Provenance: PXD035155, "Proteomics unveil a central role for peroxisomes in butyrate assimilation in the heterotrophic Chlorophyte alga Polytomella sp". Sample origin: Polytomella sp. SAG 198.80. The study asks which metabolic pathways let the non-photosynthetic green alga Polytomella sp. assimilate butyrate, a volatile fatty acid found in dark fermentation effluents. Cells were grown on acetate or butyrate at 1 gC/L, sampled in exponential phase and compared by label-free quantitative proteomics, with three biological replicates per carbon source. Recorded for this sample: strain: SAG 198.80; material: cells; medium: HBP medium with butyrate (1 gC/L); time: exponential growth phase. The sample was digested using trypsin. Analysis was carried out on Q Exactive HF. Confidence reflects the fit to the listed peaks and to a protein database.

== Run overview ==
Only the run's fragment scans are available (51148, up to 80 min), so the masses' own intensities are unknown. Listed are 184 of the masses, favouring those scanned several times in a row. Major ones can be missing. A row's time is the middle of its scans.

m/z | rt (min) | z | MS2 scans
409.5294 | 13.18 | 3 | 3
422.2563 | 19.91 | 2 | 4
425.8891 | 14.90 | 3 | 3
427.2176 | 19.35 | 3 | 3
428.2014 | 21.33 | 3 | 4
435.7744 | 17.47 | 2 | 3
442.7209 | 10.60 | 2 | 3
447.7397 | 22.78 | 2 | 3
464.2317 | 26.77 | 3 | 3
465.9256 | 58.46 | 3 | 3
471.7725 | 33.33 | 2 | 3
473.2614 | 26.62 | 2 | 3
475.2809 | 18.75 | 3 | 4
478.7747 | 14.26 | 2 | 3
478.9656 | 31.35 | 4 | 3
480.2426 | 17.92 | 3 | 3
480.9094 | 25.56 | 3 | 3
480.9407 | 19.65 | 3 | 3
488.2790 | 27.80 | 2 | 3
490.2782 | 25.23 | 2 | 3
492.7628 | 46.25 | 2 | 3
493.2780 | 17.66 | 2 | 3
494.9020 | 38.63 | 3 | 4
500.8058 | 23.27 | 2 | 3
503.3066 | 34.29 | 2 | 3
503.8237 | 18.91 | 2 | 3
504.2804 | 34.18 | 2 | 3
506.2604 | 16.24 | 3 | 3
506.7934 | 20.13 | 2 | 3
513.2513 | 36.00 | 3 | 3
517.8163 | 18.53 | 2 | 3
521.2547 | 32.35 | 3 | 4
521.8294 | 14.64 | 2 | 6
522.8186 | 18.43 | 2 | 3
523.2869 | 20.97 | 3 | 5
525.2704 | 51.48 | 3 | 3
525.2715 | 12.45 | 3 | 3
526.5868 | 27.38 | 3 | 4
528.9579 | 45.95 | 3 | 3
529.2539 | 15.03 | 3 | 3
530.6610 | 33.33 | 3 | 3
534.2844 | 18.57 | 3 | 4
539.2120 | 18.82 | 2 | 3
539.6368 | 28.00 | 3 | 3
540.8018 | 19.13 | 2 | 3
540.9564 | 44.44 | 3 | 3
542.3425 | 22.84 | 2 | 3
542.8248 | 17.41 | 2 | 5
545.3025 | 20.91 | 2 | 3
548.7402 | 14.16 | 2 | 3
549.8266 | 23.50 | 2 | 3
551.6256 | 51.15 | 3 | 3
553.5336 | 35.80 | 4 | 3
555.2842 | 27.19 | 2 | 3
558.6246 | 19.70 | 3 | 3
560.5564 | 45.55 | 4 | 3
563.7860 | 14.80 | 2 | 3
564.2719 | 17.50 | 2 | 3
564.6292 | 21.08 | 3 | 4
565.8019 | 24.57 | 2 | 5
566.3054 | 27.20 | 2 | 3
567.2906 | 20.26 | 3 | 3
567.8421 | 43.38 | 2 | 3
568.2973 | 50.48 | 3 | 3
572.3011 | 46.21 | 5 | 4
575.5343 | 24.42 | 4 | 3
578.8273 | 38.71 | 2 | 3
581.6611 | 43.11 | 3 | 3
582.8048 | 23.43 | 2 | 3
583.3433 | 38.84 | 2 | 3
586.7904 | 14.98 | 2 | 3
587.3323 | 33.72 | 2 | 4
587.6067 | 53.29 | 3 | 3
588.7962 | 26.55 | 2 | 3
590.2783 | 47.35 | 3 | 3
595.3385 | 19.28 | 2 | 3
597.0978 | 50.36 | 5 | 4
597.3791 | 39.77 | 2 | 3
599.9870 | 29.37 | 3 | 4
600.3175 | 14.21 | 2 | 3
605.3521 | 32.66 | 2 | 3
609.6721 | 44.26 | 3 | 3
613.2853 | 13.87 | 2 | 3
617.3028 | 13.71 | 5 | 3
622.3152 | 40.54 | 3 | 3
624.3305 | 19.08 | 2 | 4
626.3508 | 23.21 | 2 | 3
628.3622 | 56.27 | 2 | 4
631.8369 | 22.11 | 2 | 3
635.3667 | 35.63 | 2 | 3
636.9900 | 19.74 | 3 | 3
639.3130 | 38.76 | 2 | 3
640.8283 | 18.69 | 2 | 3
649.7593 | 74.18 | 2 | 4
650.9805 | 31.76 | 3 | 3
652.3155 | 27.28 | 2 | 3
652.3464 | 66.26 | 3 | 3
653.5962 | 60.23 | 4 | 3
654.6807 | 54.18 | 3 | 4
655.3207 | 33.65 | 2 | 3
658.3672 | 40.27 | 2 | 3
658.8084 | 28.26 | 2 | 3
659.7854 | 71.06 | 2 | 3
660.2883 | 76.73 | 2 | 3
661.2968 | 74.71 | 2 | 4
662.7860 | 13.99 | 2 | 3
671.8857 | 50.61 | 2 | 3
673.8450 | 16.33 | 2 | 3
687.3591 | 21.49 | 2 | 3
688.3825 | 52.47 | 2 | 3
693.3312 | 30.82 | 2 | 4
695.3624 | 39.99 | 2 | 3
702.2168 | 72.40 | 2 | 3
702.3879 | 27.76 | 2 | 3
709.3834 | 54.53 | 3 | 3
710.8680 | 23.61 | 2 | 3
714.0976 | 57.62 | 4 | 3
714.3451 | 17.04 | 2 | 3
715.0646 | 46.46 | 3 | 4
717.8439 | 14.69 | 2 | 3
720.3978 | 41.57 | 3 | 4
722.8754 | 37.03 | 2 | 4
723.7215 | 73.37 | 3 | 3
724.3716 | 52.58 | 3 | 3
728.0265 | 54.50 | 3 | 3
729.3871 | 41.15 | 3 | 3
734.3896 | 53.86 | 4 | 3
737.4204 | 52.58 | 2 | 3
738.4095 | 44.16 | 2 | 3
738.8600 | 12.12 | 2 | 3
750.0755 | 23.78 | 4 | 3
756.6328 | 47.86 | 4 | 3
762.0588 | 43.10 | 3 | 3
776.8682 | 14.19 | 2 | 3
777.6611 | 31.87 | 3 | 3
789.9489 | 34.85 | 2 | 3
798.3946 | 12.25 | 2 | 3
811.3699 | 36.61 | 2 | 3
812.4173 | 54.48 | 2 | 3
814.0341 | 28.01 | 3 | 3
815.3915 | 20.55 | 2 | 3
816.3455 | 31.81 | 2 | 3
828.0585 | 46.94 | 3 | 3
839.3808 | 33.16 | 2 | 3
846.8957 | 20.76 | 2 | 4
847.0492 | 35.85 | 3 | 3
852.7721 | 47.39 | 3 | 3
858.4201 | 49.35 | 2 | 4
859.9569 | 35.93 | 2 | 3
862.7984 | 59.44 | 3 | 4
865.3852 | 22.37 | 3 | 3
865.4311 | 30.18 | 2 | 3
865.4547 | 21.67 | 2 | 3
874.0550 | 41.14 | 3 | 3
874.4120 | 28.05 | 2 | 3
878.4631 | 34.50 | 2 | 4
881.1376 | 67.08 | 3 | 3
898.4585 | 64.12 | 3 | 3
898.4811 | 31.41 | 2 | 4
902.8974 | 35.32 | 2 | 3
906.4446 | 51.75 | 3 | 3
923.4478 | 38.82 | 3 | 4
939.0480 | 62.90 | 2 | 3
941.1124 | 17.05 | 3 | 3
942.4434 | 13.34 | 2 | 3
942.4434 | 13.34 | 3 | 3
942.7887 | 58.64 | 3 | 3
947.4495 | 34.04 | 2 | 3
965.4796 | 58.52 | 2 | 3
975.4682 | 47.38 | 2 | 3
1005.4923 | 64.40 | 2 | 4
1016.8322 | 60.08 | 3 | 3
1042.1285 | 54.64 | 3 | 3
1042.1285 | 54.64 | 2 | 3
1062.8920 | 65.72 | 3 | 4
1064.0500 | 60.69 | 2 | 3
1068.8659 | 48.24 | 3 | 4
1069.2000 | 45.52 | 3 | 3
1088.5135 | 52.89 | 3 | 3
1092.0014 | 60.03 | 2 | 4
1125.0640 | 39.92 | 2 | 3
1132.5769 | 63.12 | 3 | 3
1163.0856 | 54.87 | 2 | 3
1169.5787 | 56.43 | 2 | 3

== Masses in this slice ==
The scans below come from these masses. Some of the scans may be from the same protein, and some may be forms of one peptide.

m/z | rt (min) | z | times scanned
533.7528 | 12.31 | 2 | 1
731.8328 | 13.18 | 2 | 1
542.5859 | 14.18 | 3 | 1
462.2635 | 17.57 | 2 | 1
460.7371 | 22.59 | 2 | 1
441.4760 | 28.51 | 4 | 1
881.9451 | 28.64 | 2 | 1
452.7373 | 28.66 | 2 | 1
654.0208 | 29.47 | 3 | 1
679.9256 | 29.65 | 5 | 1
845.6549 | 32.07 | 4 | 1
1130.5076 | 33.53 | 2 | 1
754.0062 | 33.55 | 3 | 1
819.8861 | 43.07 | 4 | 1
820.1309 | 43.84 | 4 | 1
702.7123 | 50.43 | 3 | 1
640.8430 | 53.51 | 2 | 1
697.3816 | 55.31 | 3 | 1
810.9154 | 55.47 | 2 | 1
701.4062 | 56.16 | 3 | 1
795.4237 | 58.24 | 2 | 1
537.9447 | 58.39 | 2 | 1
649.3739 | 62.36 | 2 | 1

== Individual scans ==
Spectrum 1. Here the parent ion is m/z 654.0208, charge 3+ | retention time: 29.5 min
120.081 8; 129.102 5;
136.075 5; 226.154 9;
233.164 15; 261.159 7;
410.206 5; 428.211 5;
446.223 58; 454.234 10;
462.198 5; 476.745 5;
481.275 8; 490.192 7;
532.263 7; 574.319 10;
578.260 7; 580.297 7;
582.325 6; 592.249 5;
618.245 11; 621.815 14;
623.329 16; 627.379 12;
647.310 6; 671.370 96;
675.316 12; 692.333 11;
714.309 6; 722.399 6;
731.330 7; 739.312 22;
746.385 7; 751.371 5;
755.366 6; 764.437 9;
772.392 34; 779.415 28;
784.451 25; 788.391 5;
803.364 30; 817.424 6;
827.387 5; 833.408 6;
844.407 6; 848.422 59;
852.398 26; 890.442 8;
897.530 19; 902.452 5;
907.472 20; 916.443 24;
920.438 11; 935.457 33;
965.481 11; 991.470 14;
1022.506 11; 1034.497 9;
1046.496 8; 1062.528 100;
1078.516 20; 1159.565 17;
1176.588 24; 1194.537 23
Suggested sequence: FLGKPDNYQLLPKPASTA
Estimated confidence: 90%
Alternatives: none in contention
Protein: FAD-binding domain-containing protein (PPAR00522_LOCUS5801, A0A7S0UUD0, Polytomella parva)
Fragment ions: 120.081 = immonium F; 136.075 = immonium Y; 233.164 = a2; 261.159 = b2; 428.211 = y5-H2O; 446.223 = y5; 481.275 = internal-PKPAS; 490.192 = internal-PDNY; 532.263 = b9^2+; 574.319 = y6; 580.297 = b10-NH3^2+; 582.325 = internal-PKPAST; 618.245 = internal-PDNYQ; 671.370 = y7; 731.330 = internal-PDNYQL; 755.366 = b7-NH3; 772.392 = b7; 784.451 = y8; 897.530 = y9; 935.457 = b8; 1046.496 = b9-NH3; 1159.565 = b10-NH3; 1176.588 = b10

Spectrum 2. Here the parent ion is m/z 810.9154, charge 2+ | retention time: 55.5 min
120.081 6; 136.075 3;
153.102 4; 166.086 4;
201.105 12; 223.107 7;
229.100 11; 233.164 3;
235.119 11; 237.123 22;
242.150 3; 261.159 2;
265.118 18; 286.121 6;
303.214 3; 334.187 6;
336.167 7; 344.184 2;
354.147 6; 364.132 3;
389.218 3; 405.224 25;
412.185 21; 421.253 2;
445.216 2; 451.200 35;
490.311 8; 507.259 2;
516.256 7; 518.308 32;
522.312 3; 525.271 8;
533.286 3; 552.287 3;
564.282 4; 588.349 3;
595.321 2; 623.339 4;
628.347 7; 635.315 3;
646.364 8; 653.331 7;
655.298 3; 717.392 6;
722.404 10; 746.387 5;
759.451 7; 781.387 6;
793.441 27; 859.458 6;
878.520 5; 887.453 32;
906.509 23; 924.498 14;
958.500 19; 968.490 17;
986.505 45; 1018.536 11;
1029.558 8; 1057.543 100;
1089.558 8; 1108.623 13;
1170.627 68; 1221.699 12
Suggested sequence: TYFLQPHVAIPMGF
Estimated confidence: 99%
Alternatives: none in contention
Protein: FAD-binding domain-containing protein (PPAR00522_LOCUS5801, A0A7S0UUD0, Polytomella parva)
Fragment ions: 120.081 = immonium F; 136.075 = immonium Y; 166.086 = y1; 201.105 = internal-PM-CO; 223.107 = y2; 229.100 = internal-PM; 233.164 = internal-FL-CO; 235.119 = internal-PH; 237.123 = a2; 242.150 = internal-LQ; 261.159 = internal-FL; 265.118 = b2; 286.121 = internal-PMG; 334.187 = internal-PHV; 354.147 = y3; 389.218 = internal-FLQ; 405.224 = internal-PHVA; 412.185 = b3; 421.253 = internal-HVAI; 451.200 = y4; 507.259 = b4-H2O; 518.308 = internal-PHVAI; 525.271 = b4; 564.282 = y5; 635.315 = y6; 653.331 = b5; 968.490 = y9; 986.505 = b8; 1057.543 = b9; 1170.627 = b10

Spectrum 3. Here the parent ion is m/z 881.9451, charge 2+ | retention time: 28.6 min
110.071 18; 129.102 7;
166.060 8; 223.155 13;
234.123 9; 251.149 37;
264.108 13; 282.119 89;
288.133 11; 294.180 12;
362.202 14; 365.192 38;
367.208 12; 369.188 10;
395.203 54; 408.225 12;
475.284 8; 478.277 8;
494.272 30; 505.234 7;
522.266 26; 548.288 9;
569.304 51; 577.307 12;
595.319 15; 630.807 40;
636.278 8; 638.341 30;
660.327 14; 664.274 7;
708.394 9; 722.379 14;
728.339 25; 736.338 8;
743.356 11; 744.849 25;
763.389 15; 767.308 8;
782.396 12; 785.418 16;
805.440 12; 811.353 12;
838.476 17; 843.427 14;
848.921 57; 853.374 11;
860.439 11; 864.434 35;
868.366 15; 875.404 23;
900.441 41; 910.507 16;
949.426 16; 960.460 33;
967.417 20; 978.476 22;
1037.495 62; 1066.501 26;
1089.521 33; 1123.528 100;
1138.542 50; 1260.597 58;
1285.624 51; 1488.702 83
Suggested sequence: IHNLFTHDFYLSQK
Estimated confidence: 99%
Alternatives: none in contention
Protein: FAD-binding domain-containing protein (PPAR00522_LOCUS5801, A0A7S0UUD0, Polytomella parva)
Fragment ions: 110.071 = immonium H; 129.102 = y1-H2O; 223.155 = a2; 251.149 = b2; 362.202 = y3; 365.192 = b3; 475.284 = y4; 478.277 = b4; 638.341 = y5; 785.418 = y6; 900.441 = y7; 960.460 = b8-H2O; 978.476 = b8; 1037.495 = y8; 1138.542 = y9; 1285.624 = y10; 1488.702 = b12
Probably mixed in: SGHIVTWVC(+57.02)DPMHGNTETVNNFK (3+), giving 282.119 = b3; 294.180 = y2; 395.203 = b4; 408.225 = y3; 494.272 = b5; 522.266 = y4; 595.319 = b6; 722.379 = y6; 1123.528 = y10; 1260.597 = y11

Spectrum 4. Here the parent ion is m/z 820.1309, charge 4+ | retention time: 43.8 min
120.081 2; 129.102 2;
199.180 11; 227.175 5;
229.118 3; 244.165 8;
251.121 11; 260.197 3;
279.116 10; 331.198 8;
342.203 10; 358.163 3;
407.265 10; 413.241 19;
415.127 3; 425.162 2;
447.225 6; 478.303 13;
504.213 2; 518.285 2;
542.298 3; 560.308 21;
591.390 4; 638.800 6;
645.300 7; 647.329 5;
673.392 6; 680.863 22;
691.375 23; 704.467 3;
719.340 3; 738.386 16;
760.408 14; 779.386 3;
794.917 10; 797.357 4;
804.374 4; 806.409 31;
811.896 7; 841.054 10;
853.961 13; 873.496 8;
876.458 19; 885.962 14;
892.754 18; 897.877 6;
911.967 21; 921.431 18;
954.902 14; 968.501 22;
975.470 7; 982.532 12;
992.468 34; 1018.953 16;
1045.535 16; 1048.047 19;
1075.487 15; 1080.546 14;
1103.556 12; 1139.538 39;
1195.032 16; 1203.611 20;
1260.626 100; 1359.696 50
Suggested sequence: ILEDMGVLQELKDNNEC(+57.02)HFADN(+0.98)GGFVSPK
Estimated confidence: 90%
Alternatives: none in contention
Protein: FAD-binding domain-containing protein (PPAR00522_LOCUS5801, A0A7S0UUD0, Polytomella parva)
Fragment ions: 120.081 = immonium F; 129.102 = y1-H2O; 199.180 = a2; 227.175 = b2; 244.165 = y2; 331.198 = y3; 358.163 = internal-LED; 413.241 = y4-NH3; 560.308 = y5-NH3; 638.800 = y12^2+; 691.375 = y7; 806.409 = y8; 892.754 = y24^3+; 921.431 = y9; 954.902 = y17^2+; 992.468 = y10; 1018.953 = y18^2+; 1075.487 = y19^2+; 1139.538 = y11; 1195.032 = y21-H2O^2+

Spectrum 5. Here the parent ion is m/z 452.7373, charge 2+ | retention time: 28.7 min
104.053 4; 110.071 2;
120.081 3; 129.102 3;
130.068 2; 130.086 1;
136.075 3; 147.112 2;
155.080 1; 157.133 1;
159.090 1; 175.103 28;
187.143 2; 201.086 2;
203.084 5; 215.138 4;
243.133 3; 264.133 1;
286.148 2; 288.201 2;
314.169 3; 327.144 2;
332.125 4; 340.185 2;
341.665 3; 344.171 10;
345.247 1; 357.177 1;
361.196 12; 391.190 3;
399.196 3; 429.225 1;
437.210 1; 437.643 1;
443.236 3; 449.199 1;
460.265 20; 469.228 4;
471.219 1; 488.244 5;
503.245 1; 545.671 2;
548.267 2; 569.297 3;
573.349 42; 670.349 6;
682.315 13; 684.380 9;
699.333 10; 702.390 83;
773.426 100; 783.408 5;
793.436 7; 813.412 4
Suggested sequence: MAELVWR
Estimated confidence: 99%
Alternatives: none in contention
Protein: FAD-binding domain-containing protein (PPAR00522_LOCUS5801, A0A7S0UUD0, Polytomella parva)
Fragment ions: 104.053 = immonium M; 159.090 = immonium W; 201.086 = internal-AE; 203.084 = b2; 215.138 = internal-EL-CO; 243.133 = internal-EL; 314.169 = internal-AEL; 332.125 = b3; 344.171 = y2-NH3; 361.196 = y2; 443.236 = y3-NH3; 460.265 = y3; 573.349 = y4; 684.380 = y5-H2O; 702.390 = y5; 773.426 = y6

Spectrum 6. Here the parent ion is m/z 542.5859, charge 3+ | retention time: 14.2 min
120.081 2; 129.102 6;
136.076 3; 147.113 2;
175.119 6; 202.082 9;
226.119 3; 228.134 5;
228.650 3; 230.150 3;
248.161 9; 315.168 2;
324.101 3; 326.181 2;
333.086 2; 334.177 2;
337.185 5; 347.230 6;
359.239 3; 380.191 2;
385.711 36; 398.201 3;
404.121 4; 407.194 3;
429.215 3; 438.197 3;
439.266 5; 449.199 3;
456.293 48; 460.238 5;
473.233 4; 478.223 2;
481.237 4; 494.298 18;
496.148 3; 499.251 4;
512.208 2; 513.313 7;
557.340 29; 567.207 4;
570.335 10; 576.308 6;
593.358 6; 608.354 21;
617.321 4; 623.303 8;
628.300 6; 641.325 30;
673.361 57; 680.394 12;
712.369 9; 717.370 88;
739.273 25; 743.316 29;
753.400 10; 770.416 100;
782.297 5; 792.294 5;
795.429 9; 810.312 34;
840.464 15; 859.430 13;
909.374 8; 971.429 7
Suggested sequence: DKYC(+57.02)GDAVC(+57.02)TPAIR
Estimated confidence: 99%
Alternatives: none in contention
Protein: FAD-binding domain-containing protein (PPAR00522_LOCUS5801, A0A7S0UUD0, Polytomella parva)
Fragment ions: 136.076 = immonium Y; 175.119 = y1; 226.119 = b2-H2O; 228.650 = y4^2+; 333.086 = internal-C(+57.02)GD; 359.239 = y3; 404.121 = internal-C(+57.02)GDA; 407.194 = b3; 439.266 = y4-NH3; 456.293 = y4; 496.148 = internal-YC(+57.02)GD; 557.340 = y5; 717.370 = y6; 739.273 = b6; 792.294 = b7-H2O; 810.312 = b7; 909.374 = b8

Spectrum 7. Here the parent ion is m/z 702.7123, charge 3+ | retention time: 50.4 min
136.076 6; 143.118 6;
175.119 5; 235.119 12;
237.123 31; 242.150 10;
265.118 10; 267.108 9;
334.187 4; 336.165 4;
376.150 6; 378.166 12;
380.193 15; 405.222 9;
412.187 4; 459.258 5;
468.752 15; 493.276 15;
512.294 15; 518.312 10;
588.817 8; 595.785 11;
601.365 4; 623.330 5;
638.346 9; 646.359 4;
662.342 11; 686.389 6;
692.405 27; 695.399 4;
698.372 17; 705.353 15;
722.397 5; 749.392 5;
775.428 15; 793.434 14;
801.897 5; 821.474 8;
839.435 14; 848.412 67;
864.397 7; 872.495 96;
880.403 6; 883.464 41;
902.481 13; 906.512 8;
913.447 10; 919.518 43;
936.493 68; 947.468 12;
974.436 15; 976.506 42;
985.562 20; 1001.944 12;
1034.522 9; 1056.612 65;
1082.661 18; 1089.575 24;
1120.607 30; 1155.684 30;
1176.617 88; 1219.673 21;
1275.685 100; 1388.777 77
Compared with scan 2, this peptide measures about 485.30 Da heavier. The peaks in common include that scan's b2 and b3. Moved by the same mass: scan 2's y3 to 839.435 (y7 here), y4 to 936.493 (y8 here), y6 to 1120.607 (y10 here).
Suggested sequence: TYFLQPHVAIPM(+15.99)GFSILR
Estimated confidence: 90%
Alternatives: none in contention
Protein: FAD-binding domain-containing protein (PPAR00522_LOCUS5801, A0A7S0UUD0, Polytomella parva)
Fragment ions: 136.076 = immonium Y; 175.119 = y1; 237.123 = a2; 265.118 = b2; 412.187 = b3; 468.752 = y8^2+; 692.405 = y6; 839.435 = y7; 872.495 = y8-CH4SO; 936.493 = y8; 1056.612 = y10-CH4SO; 1120.607 = y10; 1155.684 = y11-CH4SO; 1219.673 = y11

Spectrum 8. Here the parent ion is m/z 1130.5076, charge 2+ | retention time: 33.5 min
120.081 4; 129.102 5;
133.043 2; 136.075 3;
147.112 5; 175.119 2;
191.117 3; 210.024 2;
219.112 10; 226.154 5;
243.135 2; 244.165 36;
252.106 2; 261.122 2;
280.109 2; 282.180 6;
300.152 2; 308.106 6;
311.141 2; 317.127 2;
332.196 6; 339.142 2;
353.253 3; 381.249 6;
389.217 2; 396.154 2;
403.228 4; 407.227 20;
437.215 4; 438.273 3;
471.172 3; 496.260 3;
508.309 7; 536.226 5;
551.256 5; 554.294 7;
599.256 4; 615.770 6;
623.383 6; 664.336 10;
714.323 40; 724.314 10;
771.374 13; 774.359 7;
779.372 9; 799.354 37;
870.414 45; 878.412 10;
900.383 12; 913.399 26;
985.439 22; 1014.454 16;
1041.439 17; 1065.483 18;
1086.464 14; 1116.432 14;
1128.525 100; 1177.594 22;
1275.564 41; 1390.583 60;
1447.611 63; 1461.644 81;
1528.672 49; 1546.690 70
Suggested sequence: AFIEGGSHNTNFDGVC(+57.02)FYPK
Estimated confidence: 99%
Alternatives: none in contention
Protein: FAD-binding domain-containing protein (PPAR00522_LOCUS5801, A0A7S0UUD0, Polytomella parva)
Fragment ions: 120.081 = immonium F; 129.102 = y1-H2O; 133.043 = immonium C(cam); 136.075 = immonium Y; 147.112 = y1; 191.117 = a2; 219.112 = b2; 226.154 = y2-H2O; 243.135 = internal-IE; 244.165 = y2; 252.106 = internal-HN; 261.122 = internal-YP; 280.109 = internal-C(+57.02)F-CO; 300.152 = internal-IEG; 308.106 = internal-C(+57.02)F; 317.127 = internal-GVC(+57.02); 332.196 = b3; 339.142 = internal-SHN; 389.217 = y3-H2O; 407.227 = y3; 554.294 = y4; 714.323 = y5; 724.314 = b14^2+; 870.414 = y7; 900.383 = y16^2+; 913.399 = b9; 985.439 = y8; 1014.454 = b10; 1086.464 = y19-NH3^2+; 1275.564 = b12; 1390.583 = b13; 1447.611 = b14; 1461.644 = y12; 1528.672 = b15-H2O; 1546.690 = b15

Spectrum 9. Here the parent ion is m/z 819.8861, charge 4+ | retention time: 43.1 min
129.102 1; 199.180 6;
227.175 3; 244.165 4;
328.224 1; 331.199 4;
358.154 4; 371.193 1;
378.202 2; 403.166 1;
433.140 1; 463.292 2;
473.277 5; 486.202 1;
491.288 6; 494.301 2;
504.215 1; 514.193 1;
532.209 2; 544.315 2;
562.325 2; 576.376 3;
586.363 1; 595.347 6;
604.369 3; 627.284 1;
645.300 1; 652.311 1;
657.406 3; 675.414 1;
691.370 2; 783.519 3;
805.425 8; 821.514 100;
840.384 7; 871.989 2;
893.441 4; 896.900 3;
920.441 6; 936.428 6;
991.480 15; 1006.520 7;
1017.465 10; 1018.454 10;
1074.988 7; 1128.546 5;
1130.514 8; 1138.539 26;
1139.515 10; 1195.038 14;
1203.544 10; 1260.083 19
Relative to scan 4, the neutral mass is about 0.98 Da lighter. Shared peaks include that scan's b2, y2, y3 and y7. Shifted by that mass, divided by the ion's charge: scan 4's y8 to 805.425, y9 to 920.441, y10 to 991.480, y11 to 1138.539, y18^2+ to 1018.454.
Suggested sequence: ILEDMGVLQELKDNNEC(+57.02)HFADNGGFVSPK
Estimated confidence: 99%
Alternatives: none in contention
Protein: FAD-binding domain-containing protein (PPAR00522_LOCUS5801, A0A7S0UUD0, Polytomella parva)
Fragment ions: 129.102 = y1-H2O; 199.180 = a2; 227.175 = b2; 244.165 = y2; 328.224 = a3; 331.199 = y3; 371.193 = internal-LQE; 403.166 = internal-DMGV; 433.140 = internal-EDMG; 691.370 = y7; 805.425 = y8; 840.384 = y22^3+; 896.900 = y16^2+; 920.441 = y9; 991.480 = y10; 1017.465 = y27^3+; 1018.454 = y18^2+; 1074.988 = y19^2+; 1128.546 = b10; 1130.514 = y20-H2O^2+; 1138.539 = y11; 1139.515 = y20^2+; 1195.038 = y21-NH3^2+; 1203.544 = y21^2+; 1260.083 = y22^2+

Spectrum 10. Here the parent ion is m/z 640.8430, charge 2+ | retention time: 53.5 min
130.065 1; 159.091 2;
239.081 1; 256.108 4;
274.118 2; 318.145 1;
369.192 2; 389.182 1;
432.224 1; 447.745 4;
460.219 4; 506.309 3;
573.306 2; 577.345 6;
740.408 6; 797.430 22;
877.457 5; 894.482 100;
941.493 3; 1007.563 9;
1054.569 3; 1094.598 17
Suggested sequence: WSLPGYAAIFR
Estimated confidence: 99%
Alternatives: none in contention
Protein: FAD-binding domain-containing protein (PPAR00522_LOCUS5801, A0A7S0UUD0, Polytomella parva)
Fragment ions: 159.091 = immonium W; 256.108 = b2-H2O; 274.118 = b2; 318.145 = internal-PGY; 369.192 = b3-H2O; 389.182 = internal-PGYA; 447.745 = y8^2+; 460.219 = internal-PGYAA; 506.309 = y4; 573.306 = internal-PGYAAI; 577.345 = y5; 740.408 = y6; 797.430 = y7; 877.457 = y8-NH3; 894.482 = y8; 941.493 = b9-H2O; 1007.563 = y9; 1094.598 = y10

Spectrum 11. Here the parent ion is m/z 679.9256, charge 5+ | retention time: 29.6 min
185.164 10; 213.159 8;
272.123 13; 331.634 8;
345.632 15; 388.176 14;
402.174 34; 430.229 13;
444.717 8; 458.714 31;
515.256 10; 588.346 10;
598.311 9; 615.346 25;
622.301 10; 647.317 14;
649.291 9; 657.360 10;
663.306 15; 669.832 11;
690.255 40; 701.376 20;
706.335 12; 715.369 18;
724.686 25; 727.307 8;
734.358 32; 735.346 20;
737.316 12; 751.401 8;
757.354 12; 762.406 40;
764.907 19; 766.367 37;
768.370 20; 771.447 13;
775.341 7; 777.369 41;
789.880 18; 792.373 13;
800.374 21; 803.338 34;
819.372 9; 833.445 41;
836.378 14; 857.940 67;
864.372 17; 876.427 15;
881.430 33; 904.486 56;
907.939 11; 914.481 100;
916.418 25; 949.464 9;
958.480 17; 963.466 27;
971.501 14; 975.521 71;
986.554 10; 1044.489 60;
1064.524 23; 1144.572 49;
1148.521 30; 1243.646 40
Suggested sequence: ANHDDHLIIVGDAAGHIDPLTGEGIHTAM(+15.99)M(+15.99)GGK
Estimated confidence: 60%
Alternatives: none in contention
Protein: FAD-binding domain-containing protein (PPAR00522_LOCUS5801, A0A7S0UUD0, Polytomella parva), if the peptide is right
Fragment ions: 345.632 = b6^2+; 402.174 = b7^2+; 458.714 = b8^2+; 515.256 = b9^2+; 622.301 = b18^3+; 663.306 = y7-CH4SO; 690.255 = b6; 727.307 = y7; 734.358 = y15-CH4SO^2+; 757.354 = y15-H2O^2+; 766.367 = y15^2+; 775.341 = a7; 803.338 = b7; 864.372 = y8; 916.418 = b8
Probably mixed in: EAAIAAAFGKPINS (2+), giving 272.123 = b3; 430.229 = y4; 615.346 = y6; 762.406 = y7; 833.445 = y8; 904.486 = y9; 975.521 = y10

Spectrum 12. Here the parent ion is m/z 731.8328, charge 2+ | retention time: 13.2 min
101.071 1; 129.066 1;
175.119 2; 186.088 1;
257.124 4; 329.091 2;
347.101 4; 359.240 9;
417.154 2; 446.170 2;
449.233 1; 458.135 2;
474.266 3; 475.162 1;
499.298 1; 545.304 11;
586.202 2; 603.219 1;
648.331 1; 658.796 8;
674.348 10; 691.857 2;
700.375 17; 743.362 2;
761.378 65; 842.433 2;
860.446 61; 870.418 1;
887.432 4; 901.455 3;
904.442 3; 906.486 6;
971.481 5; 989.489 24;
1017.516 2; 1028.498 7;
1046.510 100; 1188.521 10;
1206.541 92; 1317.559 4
Suggested sequence: AGQC(+57.02)GEVSEADLAR
Estimated confidence: 99%
Alternatives: none in contention
Protein: FAD-binding domain-containing protein (PPAR00522_LOCUS5801, A0A7S0UUD0, Polytomella parva)
Fragment ions: 101.071 = a2; 129.066 = b2; 175.119 = y1; 186.088 = internal-GQ; 257.124 = b3; 329.091 = internal-C(+57.02)GE-H2O; 347.101 = internal-C(+57.02)GE; 359.240 = y3; 417.154 = b4; 446.170 = internal-C(+57.02)GEV; 474.266 = y4; 475.162 = internal-QC(+57.02)GE; 545.304 = y5; 603.219 = b6; 658.796 = y12-H2O^2+; 674.348 = y6; 743.362 = y7-H2O; 761.378 = y7; 842.433 = y8-H2O; 860.446 = y8; 971.481 = y9-H2O; 989.489 = y9; 1028.498 = y10-H2O; 1046.510 = y10; 1188.521 = y11-H2O; 1206.541 = y11

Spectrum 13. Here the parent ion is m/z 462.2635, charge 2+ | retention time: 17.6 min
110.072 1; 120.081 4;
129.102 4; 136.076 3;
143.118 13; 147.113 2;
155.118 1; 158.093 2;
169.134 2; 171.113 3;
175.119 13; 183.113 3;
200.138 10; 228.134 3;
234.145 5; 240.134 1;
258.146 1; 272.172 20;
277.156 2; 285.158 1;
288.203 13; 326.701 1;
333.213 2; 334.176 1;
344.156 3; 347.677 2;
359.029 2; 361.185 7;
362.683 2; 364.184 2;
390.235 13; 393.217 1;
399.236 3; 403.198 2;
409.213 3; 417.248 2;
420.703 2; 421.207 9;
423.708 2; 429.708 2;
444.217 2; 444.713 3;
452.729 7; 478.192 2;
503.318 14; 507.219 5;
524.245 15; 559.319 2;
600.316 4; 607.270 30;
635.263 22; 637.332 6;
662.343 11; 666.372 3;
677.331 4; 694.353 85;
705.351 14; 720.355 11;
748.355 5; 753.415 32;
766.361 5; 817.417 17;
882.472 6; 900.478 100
Suggested sequence: GISYIGVSK
Estimated confidence: 99%
Alternatives: none in contention
Protein: FAD-binding domain-containing protein (PPAR00522_LOCUS5801, A0A7S0UUD0, Polytomella parva)
Fragment ions: 129.102 = y1-H2O; 136.076 = immonium Y; 143.118 = a2; 147.113 = y1; 171.113 = b2; 234.145 = y2; 240.134 = b3-H2O; 258.146 = b3; 333.213 = y3; 390.235 = y4; 403.198 = b4-H2O; 421.207 = b4; 503.318 = y5; 753.415 = y7
Probably mixed in: NLGLYGER (2+), giving 175.119 = y1; 228.134 = b2; 285.158 = b3; 361.185 = y3; 524.245 = y4; 637.332 = y5; 694.353 = y6

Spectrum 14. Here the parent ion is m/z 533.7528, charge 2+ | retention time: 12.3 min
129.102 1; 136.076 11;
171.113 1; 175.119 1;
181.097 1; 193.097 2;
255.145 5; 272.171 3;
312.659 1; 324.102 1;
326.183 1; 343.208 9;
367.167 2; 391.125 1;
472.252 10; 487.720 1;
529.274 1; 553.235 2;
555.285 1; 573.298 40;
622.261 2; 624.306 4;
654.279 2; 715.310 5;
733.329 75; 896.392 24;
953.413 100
Suggested sequence: LGYC(+57.02)TEAPR
Estimated confidence: 99%
Alternatives: none in contention
Protein: FAD-binding domain-containing protein (PPAR00522_LOCUS5801, A0A7S0UUD0, Polytomella parva)
Fragment ions: 136.076 = immonium Y; 171.113 = b2; 175.119 = y1; 255.145 = y2-NH3; 272.171 = y2; 324.102 = internal-YC(+57.02); 326.183 = y3-NH3; 343.208 = y3; 367.167 = y6^2+; 391.125 = internal-C(+57.02)TE; 472.252 = y4; 555.285 = y5-H2O; 573.298 = y5; 733.329 = y6; 896.392 = y7; 953.413 = y8

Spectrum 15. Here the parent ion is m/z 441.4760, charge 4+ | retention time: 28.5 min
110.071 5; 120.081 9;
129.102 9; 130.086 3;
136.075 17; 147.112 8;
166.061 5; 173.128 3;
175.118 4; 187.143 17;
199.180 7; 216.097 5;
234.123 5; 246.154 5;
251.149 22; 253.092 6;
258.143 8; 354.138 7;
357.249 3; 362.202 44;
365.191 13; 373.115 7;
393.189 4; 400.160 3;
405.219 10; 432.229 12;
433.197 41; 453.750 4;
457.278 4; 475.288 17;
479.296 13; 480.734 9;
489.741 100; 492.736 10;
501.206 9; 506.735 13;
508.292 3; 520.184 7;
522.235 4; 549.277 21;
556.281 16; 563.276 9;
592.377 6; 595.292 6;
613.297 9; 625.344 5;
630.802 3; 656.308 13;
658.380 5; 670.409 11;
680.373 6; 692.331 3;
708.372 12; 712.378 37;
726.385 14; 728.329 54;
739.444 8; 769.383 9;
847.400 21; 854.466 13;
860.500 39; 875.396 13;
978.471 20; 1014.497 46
Same neutral mass as scan 3, in a different charge state and at about the same time. Recurring here: scan 3's b2, b3, b8, y3 and y4.
Suggested sequence: IHNLFTHDFYLSQK
Estimated confidence: 99%
Alternatives: none in contention
Protein: FAD-binding domain-containing protein (PPAR00522_LOCUS5801, A0A7S0UUD0, Polytomella parva)
Fragment ions: 110.071 = immonium H; 120.081 = immonium F; 129.102 = y1-H2O; 130.086 = y1-NH3; 136.075 = immonium Y; 147.112 = y1; 251.149 = b2; 258.143 = y2-NH3; 354.138 = internal-THD; 362.202 = y3; 365.191 = b3; 400.160 = internal-HDF; 432.229 = b7^2+; 457.278 = y4-H2O; 475.288 = y4; 480.734 = b8-H2O^2+; 489.741 = b8^2+; 501.206 = internal-FTHD; 563.276 = b9^2+; 625.344 = b5; 726.385 = b6; 978.471 = b8

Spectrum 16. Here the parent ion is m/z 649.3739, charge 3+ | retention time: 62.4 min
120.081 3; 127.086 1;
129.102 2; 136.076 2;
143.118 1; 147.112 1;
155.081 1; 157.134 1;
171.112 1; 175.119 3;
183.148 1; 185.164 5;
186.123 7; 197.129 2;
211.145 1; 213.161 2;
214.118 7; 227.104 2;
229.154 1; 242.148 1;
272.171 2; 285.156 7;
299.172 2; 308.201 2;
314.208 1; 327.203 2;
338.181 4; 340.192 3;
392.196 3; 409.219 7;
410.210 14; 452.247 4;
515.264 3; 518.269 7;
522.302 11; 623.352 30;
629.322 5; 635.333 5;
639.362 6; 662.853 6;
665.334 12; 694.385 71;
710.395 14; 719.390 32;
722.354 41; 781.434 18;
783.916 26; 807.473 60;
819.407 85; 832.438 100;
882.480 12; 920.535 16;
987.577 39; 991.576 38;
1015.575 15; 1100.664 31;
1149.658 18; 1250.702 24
Suggested sequence: NVAIAAGVTSAALLATIAYR
Estimated confidence: 99%
Alternatives: none in contention
Protein: FAD-binding domain-containing protein (PPAR00522_LOCUS5801, A0A7S0UUD0, Polytomella parva)
Fragment ions: 136.076 = immonium Y; 175.119 = y1; 186.123 = a2; 214.118 = b2; 285.156 = b3; 299.172 = internal-AAGV; 327.203 = internal-AIAA; 338.181 = y2; 392.196 = y3-NH3; 409.219 = y3; 452.247 = b5-NH3; 522.302 = y4; 623.352 = y5; 694.385 = y6; 807.473 = y7; 991.576 = y9; 1149.658 = y11; 1250.702 = y12

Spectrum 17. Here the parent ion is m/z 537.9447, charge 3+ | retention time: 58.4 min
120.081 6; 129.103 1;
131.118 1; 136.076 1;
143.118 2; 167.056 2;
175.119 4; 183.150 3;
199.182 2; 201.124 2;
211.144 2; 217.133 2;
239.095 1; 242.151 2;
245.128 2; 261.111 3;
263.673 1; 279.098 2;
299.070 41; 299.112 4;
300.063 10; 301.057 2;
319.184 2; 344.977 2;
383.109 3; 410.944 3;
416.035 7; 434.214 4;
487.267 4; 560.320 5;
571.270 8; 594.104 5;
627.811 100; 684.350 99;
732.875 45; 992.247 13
Suggested sequence: FPILLDAVASEMQR, carrying a sodium ion in place of a proton (+21.982 Da) at an undetermined site
Estimated confidence: 30%
Alternatives: none in contention
Protein: FAD-binding domain-containing protein (PPAR00522_LOCUS5801, A0A7S0UUD0, Polytomella parva), if the peptide is right
Fragment ions: 120.081 = immonium F; 175.119 = y1; 183.150 = internal-PI-CO; 211.144 = internal-PI; 217.133 = a2; 242.151 = internal-AVA; 245.128 = b2; 434.214 = y3; 571.270 = y10^2+; 627.811 = y11^2+; 684.350 = y12^2+; 732.875 = y13^2+

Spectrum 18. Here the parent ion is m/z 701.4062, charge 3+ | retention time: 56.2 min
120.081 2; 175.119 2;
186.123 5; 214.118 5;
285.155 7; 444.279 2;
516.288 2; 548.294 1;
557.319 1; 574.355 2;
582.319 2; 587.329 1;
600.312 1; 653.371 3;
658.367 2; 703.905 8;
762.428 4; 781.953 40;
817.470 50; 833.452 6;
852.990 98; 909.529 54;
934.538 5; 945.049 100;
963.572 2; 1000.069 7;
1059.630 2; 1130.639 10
Relative to scan 16, the neutral mass is about 156.10 Da heavier. The peaks in common include scan 16's b2, b3 and y1. Moved by the same mass: that scan's y7 to 963.572 (y8 here).
Suggested sequence: NVAIAAGVTSAALLATIAYRR
Estimated confidence: 90%
Alternatives: none in contention
Protein: FAD-binding domain-containing protein (PPAR00522_LOCUS5801, A0A7S0UUD0, Polytomella parva)
Fragment ions: 175.119 = y1; 186.123 = a2; 214.118 = b2; 285.155 = b3; 548.294 = y4-NH3; 574.355 = y10^2+; 703.905 = y13^2+; 762.428 = y6-NH3; 781.953 = y15^2+; 817.470 = y16^2+; 852.990 = y17^2+; 909.529 = y18^2+; 945.049 = y19^2+; 963.572 = y8; 1059.630 = y9-NH3

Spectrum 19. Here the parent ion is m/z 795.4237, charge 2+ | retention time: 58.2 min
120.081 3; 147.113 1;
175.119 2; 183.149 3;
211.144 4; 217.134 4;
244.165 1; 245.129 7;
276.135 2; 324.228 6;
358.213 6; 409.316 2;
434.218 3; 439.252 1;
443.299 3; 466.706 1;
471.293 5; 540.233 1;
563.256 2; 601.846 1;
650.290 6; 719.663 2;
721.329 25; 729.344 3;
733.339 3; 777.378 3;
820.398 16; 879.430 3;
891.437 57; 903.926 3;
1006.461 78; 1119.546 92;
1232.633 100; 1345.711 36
Suggested sequence: FPILLDAVASEMQR
Estimated confidence: 99%
Alternatives: none in contention
Protein: FAD-binding domain-containing protein (PPAR00522_LOCUS5801, A0A7S0UUD0, Polytomella parva)
Fragment ions: 120.081 = immonium F; 175.119 = y1; 183.149 = internal-PI-CO; 211.144 = internal-PI; 217.134 = a2; 245.129 = b2; 324.228 = internal-PIL; 358.213 = b3; 434.218 = y3; 443.299 = a4; 471.293 = b4; 563.256 = y4; 650.290 = y5; 721.329 = y6; 820.398 = y7; 891.437 = y8; 1006.461 = y9; 1119.546 = y10; 1232.633 = y11; 1345.711 = y12

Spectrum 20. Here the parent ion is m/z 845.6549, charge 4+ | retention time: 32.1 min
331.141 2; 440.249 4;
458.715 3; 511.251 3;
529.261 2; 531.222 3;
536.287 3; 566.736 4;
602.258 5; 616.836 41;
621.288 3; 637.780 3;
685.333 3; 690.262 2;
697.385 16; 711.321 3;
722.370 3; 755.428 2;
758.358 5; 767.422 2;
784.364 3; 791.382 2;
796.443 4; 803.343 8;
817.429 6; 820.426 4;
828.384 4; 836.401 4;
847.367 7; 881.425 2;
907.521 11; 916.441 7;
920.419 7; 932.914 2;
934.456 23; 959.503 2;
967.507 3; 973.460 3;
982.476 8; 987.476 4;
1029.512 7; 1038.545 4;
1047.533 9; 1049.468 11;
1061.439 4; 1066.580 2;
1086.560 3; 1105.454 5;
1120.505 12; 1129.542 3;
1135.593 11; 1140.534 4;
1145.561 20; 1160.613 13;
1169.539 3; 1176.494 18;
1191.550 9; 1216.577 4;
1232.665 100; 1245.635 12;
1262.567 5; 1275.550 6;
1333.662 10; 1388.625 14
Suggested sequence: ANHDDHLIIVGDAAGHIDPLTGEGIHTAM(+15.99)MGGK
Estimated confidence: 30%
Alternatives: ANHDDHLIIVGDAAGHIDPLTGEGIHTAMM(+15.99)GGK (prob. 30%)
The doubt is over which residue is modified.
Protein: FAD-binding domain-containing protein (PPAR00522_LOCUS5801, A0A7S0UUD0, Polytomella parva), if the peptide is right
Fragment ions for the first candidate: 458.715 = b8^2+; 690.262 = b6; 711.321 = y7; 758.358 = y15^2+; 784.364 = y24^3+; 803.343 = b7; 916.441 = b8; 1029.512 = b9

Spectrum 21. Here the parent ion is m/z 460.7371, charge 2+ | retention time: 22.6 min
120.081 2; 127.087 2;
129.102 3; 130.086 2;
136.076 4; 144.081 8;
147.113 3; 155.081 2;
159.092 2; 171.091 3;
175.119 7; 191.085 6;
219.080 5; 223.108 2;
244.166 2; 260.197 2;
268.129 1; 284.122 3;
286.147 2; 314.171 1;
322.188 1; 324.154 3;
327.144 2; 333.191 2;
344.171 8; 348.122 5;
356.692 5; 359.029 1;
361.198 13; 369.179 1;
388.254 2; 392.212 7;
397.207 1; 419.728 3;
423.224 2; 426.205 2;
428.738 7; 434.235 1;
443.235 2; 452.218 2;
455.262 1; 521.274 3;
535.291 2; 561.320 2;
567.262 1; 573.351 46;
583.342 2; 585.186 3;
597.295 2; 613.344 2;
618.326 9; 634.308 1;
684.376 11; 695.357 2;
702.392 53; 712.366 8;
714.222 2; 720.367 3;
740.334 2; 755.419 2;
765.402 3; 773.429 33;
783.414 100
Relative to scan 5, this peptide measures about 16.00 Da heavier. The peaks in common include that scan's y2, y4, y5 and y6. Shifted by that mass: that scan's b2 to 219.080, b3 to 348.122.
Suggested sequence: M(+15.99)AELVWR
Estimated confidence: 99%
Alternatives: none in contention
Protein: FAD-binding domain-containing protein (PPAR00522_LOCUS5801, A0A7S0UUD0, Polytomella parva)
Fragment ions: 155.081 = b2-CH4SO; 159.092 = immonium W; 175.119 = y1; 191.085 = a2; 219.080 = b2; 284.122 = b3-CH4SO; 314.171 = internal-AEL; 344.171 = y2-NH3; 348.122 = b3; 361.198 = y2; 397.207 = b4-CH4SO; 428.738 = parent-CH4SO^2+; 443.235 = y3-NH3; 573.351 = y4; 684.376 = y5-H2O; 702.392 = y5; 755.419 = y6-H2O; 773.429 = y6

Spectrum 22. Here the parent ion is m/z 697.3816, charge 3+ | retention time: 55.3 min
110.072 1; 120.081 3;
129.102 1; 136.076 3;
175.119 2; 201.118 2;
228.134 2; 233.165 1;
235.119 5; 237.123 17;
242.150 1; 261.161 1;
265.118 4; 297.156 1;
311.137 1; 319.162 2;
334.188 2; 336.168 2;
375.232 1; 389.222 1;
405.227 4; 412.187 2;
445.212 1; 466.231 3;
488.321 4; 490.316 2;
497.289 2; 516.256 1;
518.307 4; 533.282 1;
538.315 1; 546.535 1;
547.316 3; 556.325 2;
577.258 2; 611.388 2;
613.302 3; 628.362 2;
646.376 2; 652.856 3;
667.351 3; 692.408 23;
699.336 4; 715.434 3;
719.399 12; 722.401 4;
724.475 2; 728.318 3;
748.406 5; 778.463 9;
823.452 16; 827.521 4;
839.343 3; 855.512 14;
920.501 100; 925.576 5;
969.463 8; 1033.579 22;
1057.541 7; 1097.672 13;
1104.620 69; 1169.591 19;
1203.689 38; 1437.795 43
Relative to scan 7, this peptide measures about 15.99 Da lighter. Shared peaks include scan 7's b2, b3, y1 and y6. Moved by the same mass: that scan's y7 to 823.452, y8 to 920.501, y10 to 1104.620, y11 to 1203.689.
Suggested sequence: TYFLQPHVAIPMGFSILR
Estimated confidence: 99%
Alternatives: none in contention
Protein: FAD-binding domain-containing protein (PPAR00522_LOCUS5801, A0A7S0UUD0, Polytomella parva)
Fragment ions: 110.072 = immonium H; 120.081 = immonium F; 136.076 = immonium Y; 175.119 = y1; 233.165 = internal-FL-CO; 235.119 = internal-PH; 237.123 = a2; 242.150 = internal-LQ; 261.161 = internal-FL; 265.118 = b2; 311.137 = internal-YF; 334.188 = internal-PHV; 405.227 = internal-PHVA; 412.187 = b3; 488.321 = y4; 518.307 = internal-PHVAI; 692.408 = y6; 719.399 = y13^2+; 823.452 = y7; 920.501 = y8; 1033.579 = y9; 1057.541 = b9; 1104.620 = y10; 1203.689 = y11; 1437.795 = y13

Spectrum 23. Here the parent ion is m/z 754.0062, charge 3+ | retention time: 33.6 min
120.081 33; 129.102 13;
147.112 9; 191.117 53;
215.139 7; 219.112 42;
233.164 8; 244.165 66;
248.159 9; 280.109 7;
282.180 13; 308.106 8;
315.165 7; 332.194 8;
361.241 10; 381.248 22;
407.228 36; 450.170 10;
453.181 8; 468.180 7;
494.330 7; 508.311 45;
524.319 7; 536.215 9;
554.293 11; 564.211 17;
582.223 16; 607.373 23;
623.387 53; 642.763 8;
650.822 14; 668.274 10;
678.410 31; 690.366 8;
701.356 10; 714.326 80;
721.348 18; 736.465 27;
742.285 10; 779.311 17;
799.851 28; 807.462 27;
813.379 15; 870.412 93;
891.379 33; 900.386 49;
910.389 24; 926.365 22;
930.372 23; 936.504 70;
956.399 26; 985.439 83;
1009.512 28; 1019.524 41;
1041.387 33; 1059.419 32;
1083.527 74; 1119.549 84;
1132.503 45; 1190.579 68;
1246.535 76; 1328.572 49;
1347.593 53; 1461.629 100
Same neutral mass as scan 8, at another charge and at about the same time. Recurring here: scan 8's y2, y3, y4, y5, y7, y8, y12 and y16^2+.
Suggested sequence: AFIEGGSHNTNFDGVC(+57.02)FYPK
Estimated confidence: 99%
Alternatives: none in contention
Protein: FAD-binding domain-containing protein (PPAR00522_LOCUS5801, A0A7S0UUD0, Polytomella parva)
Fragment ions: 120.081 = immonium F; 129.102 = y1-H2O; 147.112 = y1; 191.117 = a2; 219.112 = b2; 244.165 = y2; 280.109 = internal-C(+57.02)F-CO; 308.106 = internal-C(+57.02)F; 332.194 = b3; 407.228 = y3; 554.293 = y4; 714.326 = y5; 799.851 = y13^2+; 813.379 = y6; 870.412 = y7; 891.379 = y16-H2O^2+; 900.386 = y16^2+; 956.399 = y17-NH3^2+; 985.439 = y8; 1132.503 = y9; 1246.535 = y10; 1347.593 = y11; 1461.629 = y12

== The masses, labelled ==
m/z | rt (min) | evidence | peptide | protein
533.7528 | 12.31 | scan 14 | LGYC(+57.02)TEAPR | FAD-binding domain-containing protein (A0A7S0UUD0)
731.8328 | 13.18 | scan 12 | AGQC(+57.02)GEVSEADLAR | FAD-binding domain-containing protein (A0A7S0UUD0)
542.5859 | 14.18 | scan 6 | DKYC(+57.02)GDAVC(+57.02)TPAIR | FAD-binding domain-containing protein (A0A7S0UUD0)
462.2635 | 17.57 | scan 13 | GISYIGVSK | FAD-binding domain-containing protein (A0A7S0UUD0)
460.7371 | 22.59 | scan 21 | M(+15.99)AELVWR | FAD-binding domain-containing protein (A0A7S0UUD0)
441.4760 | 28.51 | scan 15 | IHNLFTHDFYLSQK | FAD-binding domain-containing protein (A0A7S0UUD0)
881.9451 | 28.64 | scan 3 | IHNLFTHDFYLSQK | FAD-binding domain-containing protein (A0A7S0UUD0)
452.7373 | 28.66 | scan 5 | MAELVWR | FAD-binding domain-containing protein (A0A7S0UUD0)
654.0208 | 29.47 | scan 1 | FLGKPDNYQLLPKPASTA | FAD-binding domain-containing protein (A0A7S0UUD0)
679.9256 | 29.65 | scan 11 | ANHDDHLIIVGDAAGHIDPLTGEGIHTAM(+15.99)M(+15.99)GGK (uncertain) | FAD-binding domain-containing protein (A0A7S0UUD0), if the peptide is right
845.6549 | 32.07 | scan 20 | ANHDDHLIIVGDAAGHIDPLTGEGIHTAM(+15.99)MGGK (only a guess) | FAD-binding domain-containing protein (A0A7S0UUD0), if the peptide is right
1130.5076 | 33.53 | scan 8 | AFIEGGSHNTNFDGVC(+57.02)FYPK | FAD-binding domain-containing protein (A0A7S0UUD0)
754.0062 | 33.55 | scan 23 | AFIEGGSHNTNFDGVC(+57.02)FYPK | FAD-binding domain-containing protein (A0A7S0UUD0)
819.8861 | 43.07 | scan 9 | ILEDMGVLQELKDNNEC(+57.02)HFADNGGFVSPK | FAD-binding domain-containing protein (A0A7S0UUD0)
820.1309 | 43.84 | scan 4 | ILEDMGVLQELKDNNEC(+57.02)HFADN(+0.98)GGFVSPK | FAD-binding domain-containing protein (A0A7S0UUD0)
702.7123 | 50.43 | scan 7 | TYFLQPHVAIPM(+15.99)GFSILR | FAD-binding domain-containing protein (A0A7S0UUD0)
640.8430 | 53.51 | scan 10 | WSLPGYAAIFR | FAD-binding domain-containing protein (A0A7S0UUD0)
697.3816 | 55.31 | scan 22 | TYFLQPHVAIPMGFSILR | FAD-binding domain-containing protein (A0A7S0UUD0)
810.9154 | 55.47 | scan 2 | TYFLQPHVAIPMGF | FAD-binding domain-containing protein (A0A7S0UUD0)
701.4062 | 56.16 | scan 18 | NVAIAAGVTSAALLATIAYRR | FAD-binding domain-containing protein (A0A7S0UUD0)
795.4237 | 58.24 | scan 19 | FPILLDAVASEMQR | FAD-binding domain-containing protein (A0A7S0UUD0)
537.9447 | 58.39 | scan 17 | FPILLDAVASEMQR with a sodium ion in place of a proton (+21.982 Da) (unlocalised) (only a guess) | FAD-binding domain-containing protein (A0A7S0UUD0), if the peptide is right
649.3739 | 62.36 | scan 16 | NVAIAAGVTSAALLATIAYR | FAD-binding domain-containing protein (A0A7S0UUD0)

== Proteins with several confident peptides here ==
- Scans 1, 2, 3, 4, 5, 6, 7, 8, 9, 10, 12, 13, 14, 15, 16, 18, 19, 21, 22 and 23: 15 peptides of FAD-binding domain-containing protein (PPAR00522_LOCUS5801, A0A7S0UUD0, Polytomella parva). These scans cover residues 22-42, 99-150, 228-236, 242-272, 292-305, 403-437, 457-474 and 481-498 of its 498 residues. Scans 11, 17 and 20 may belong here too.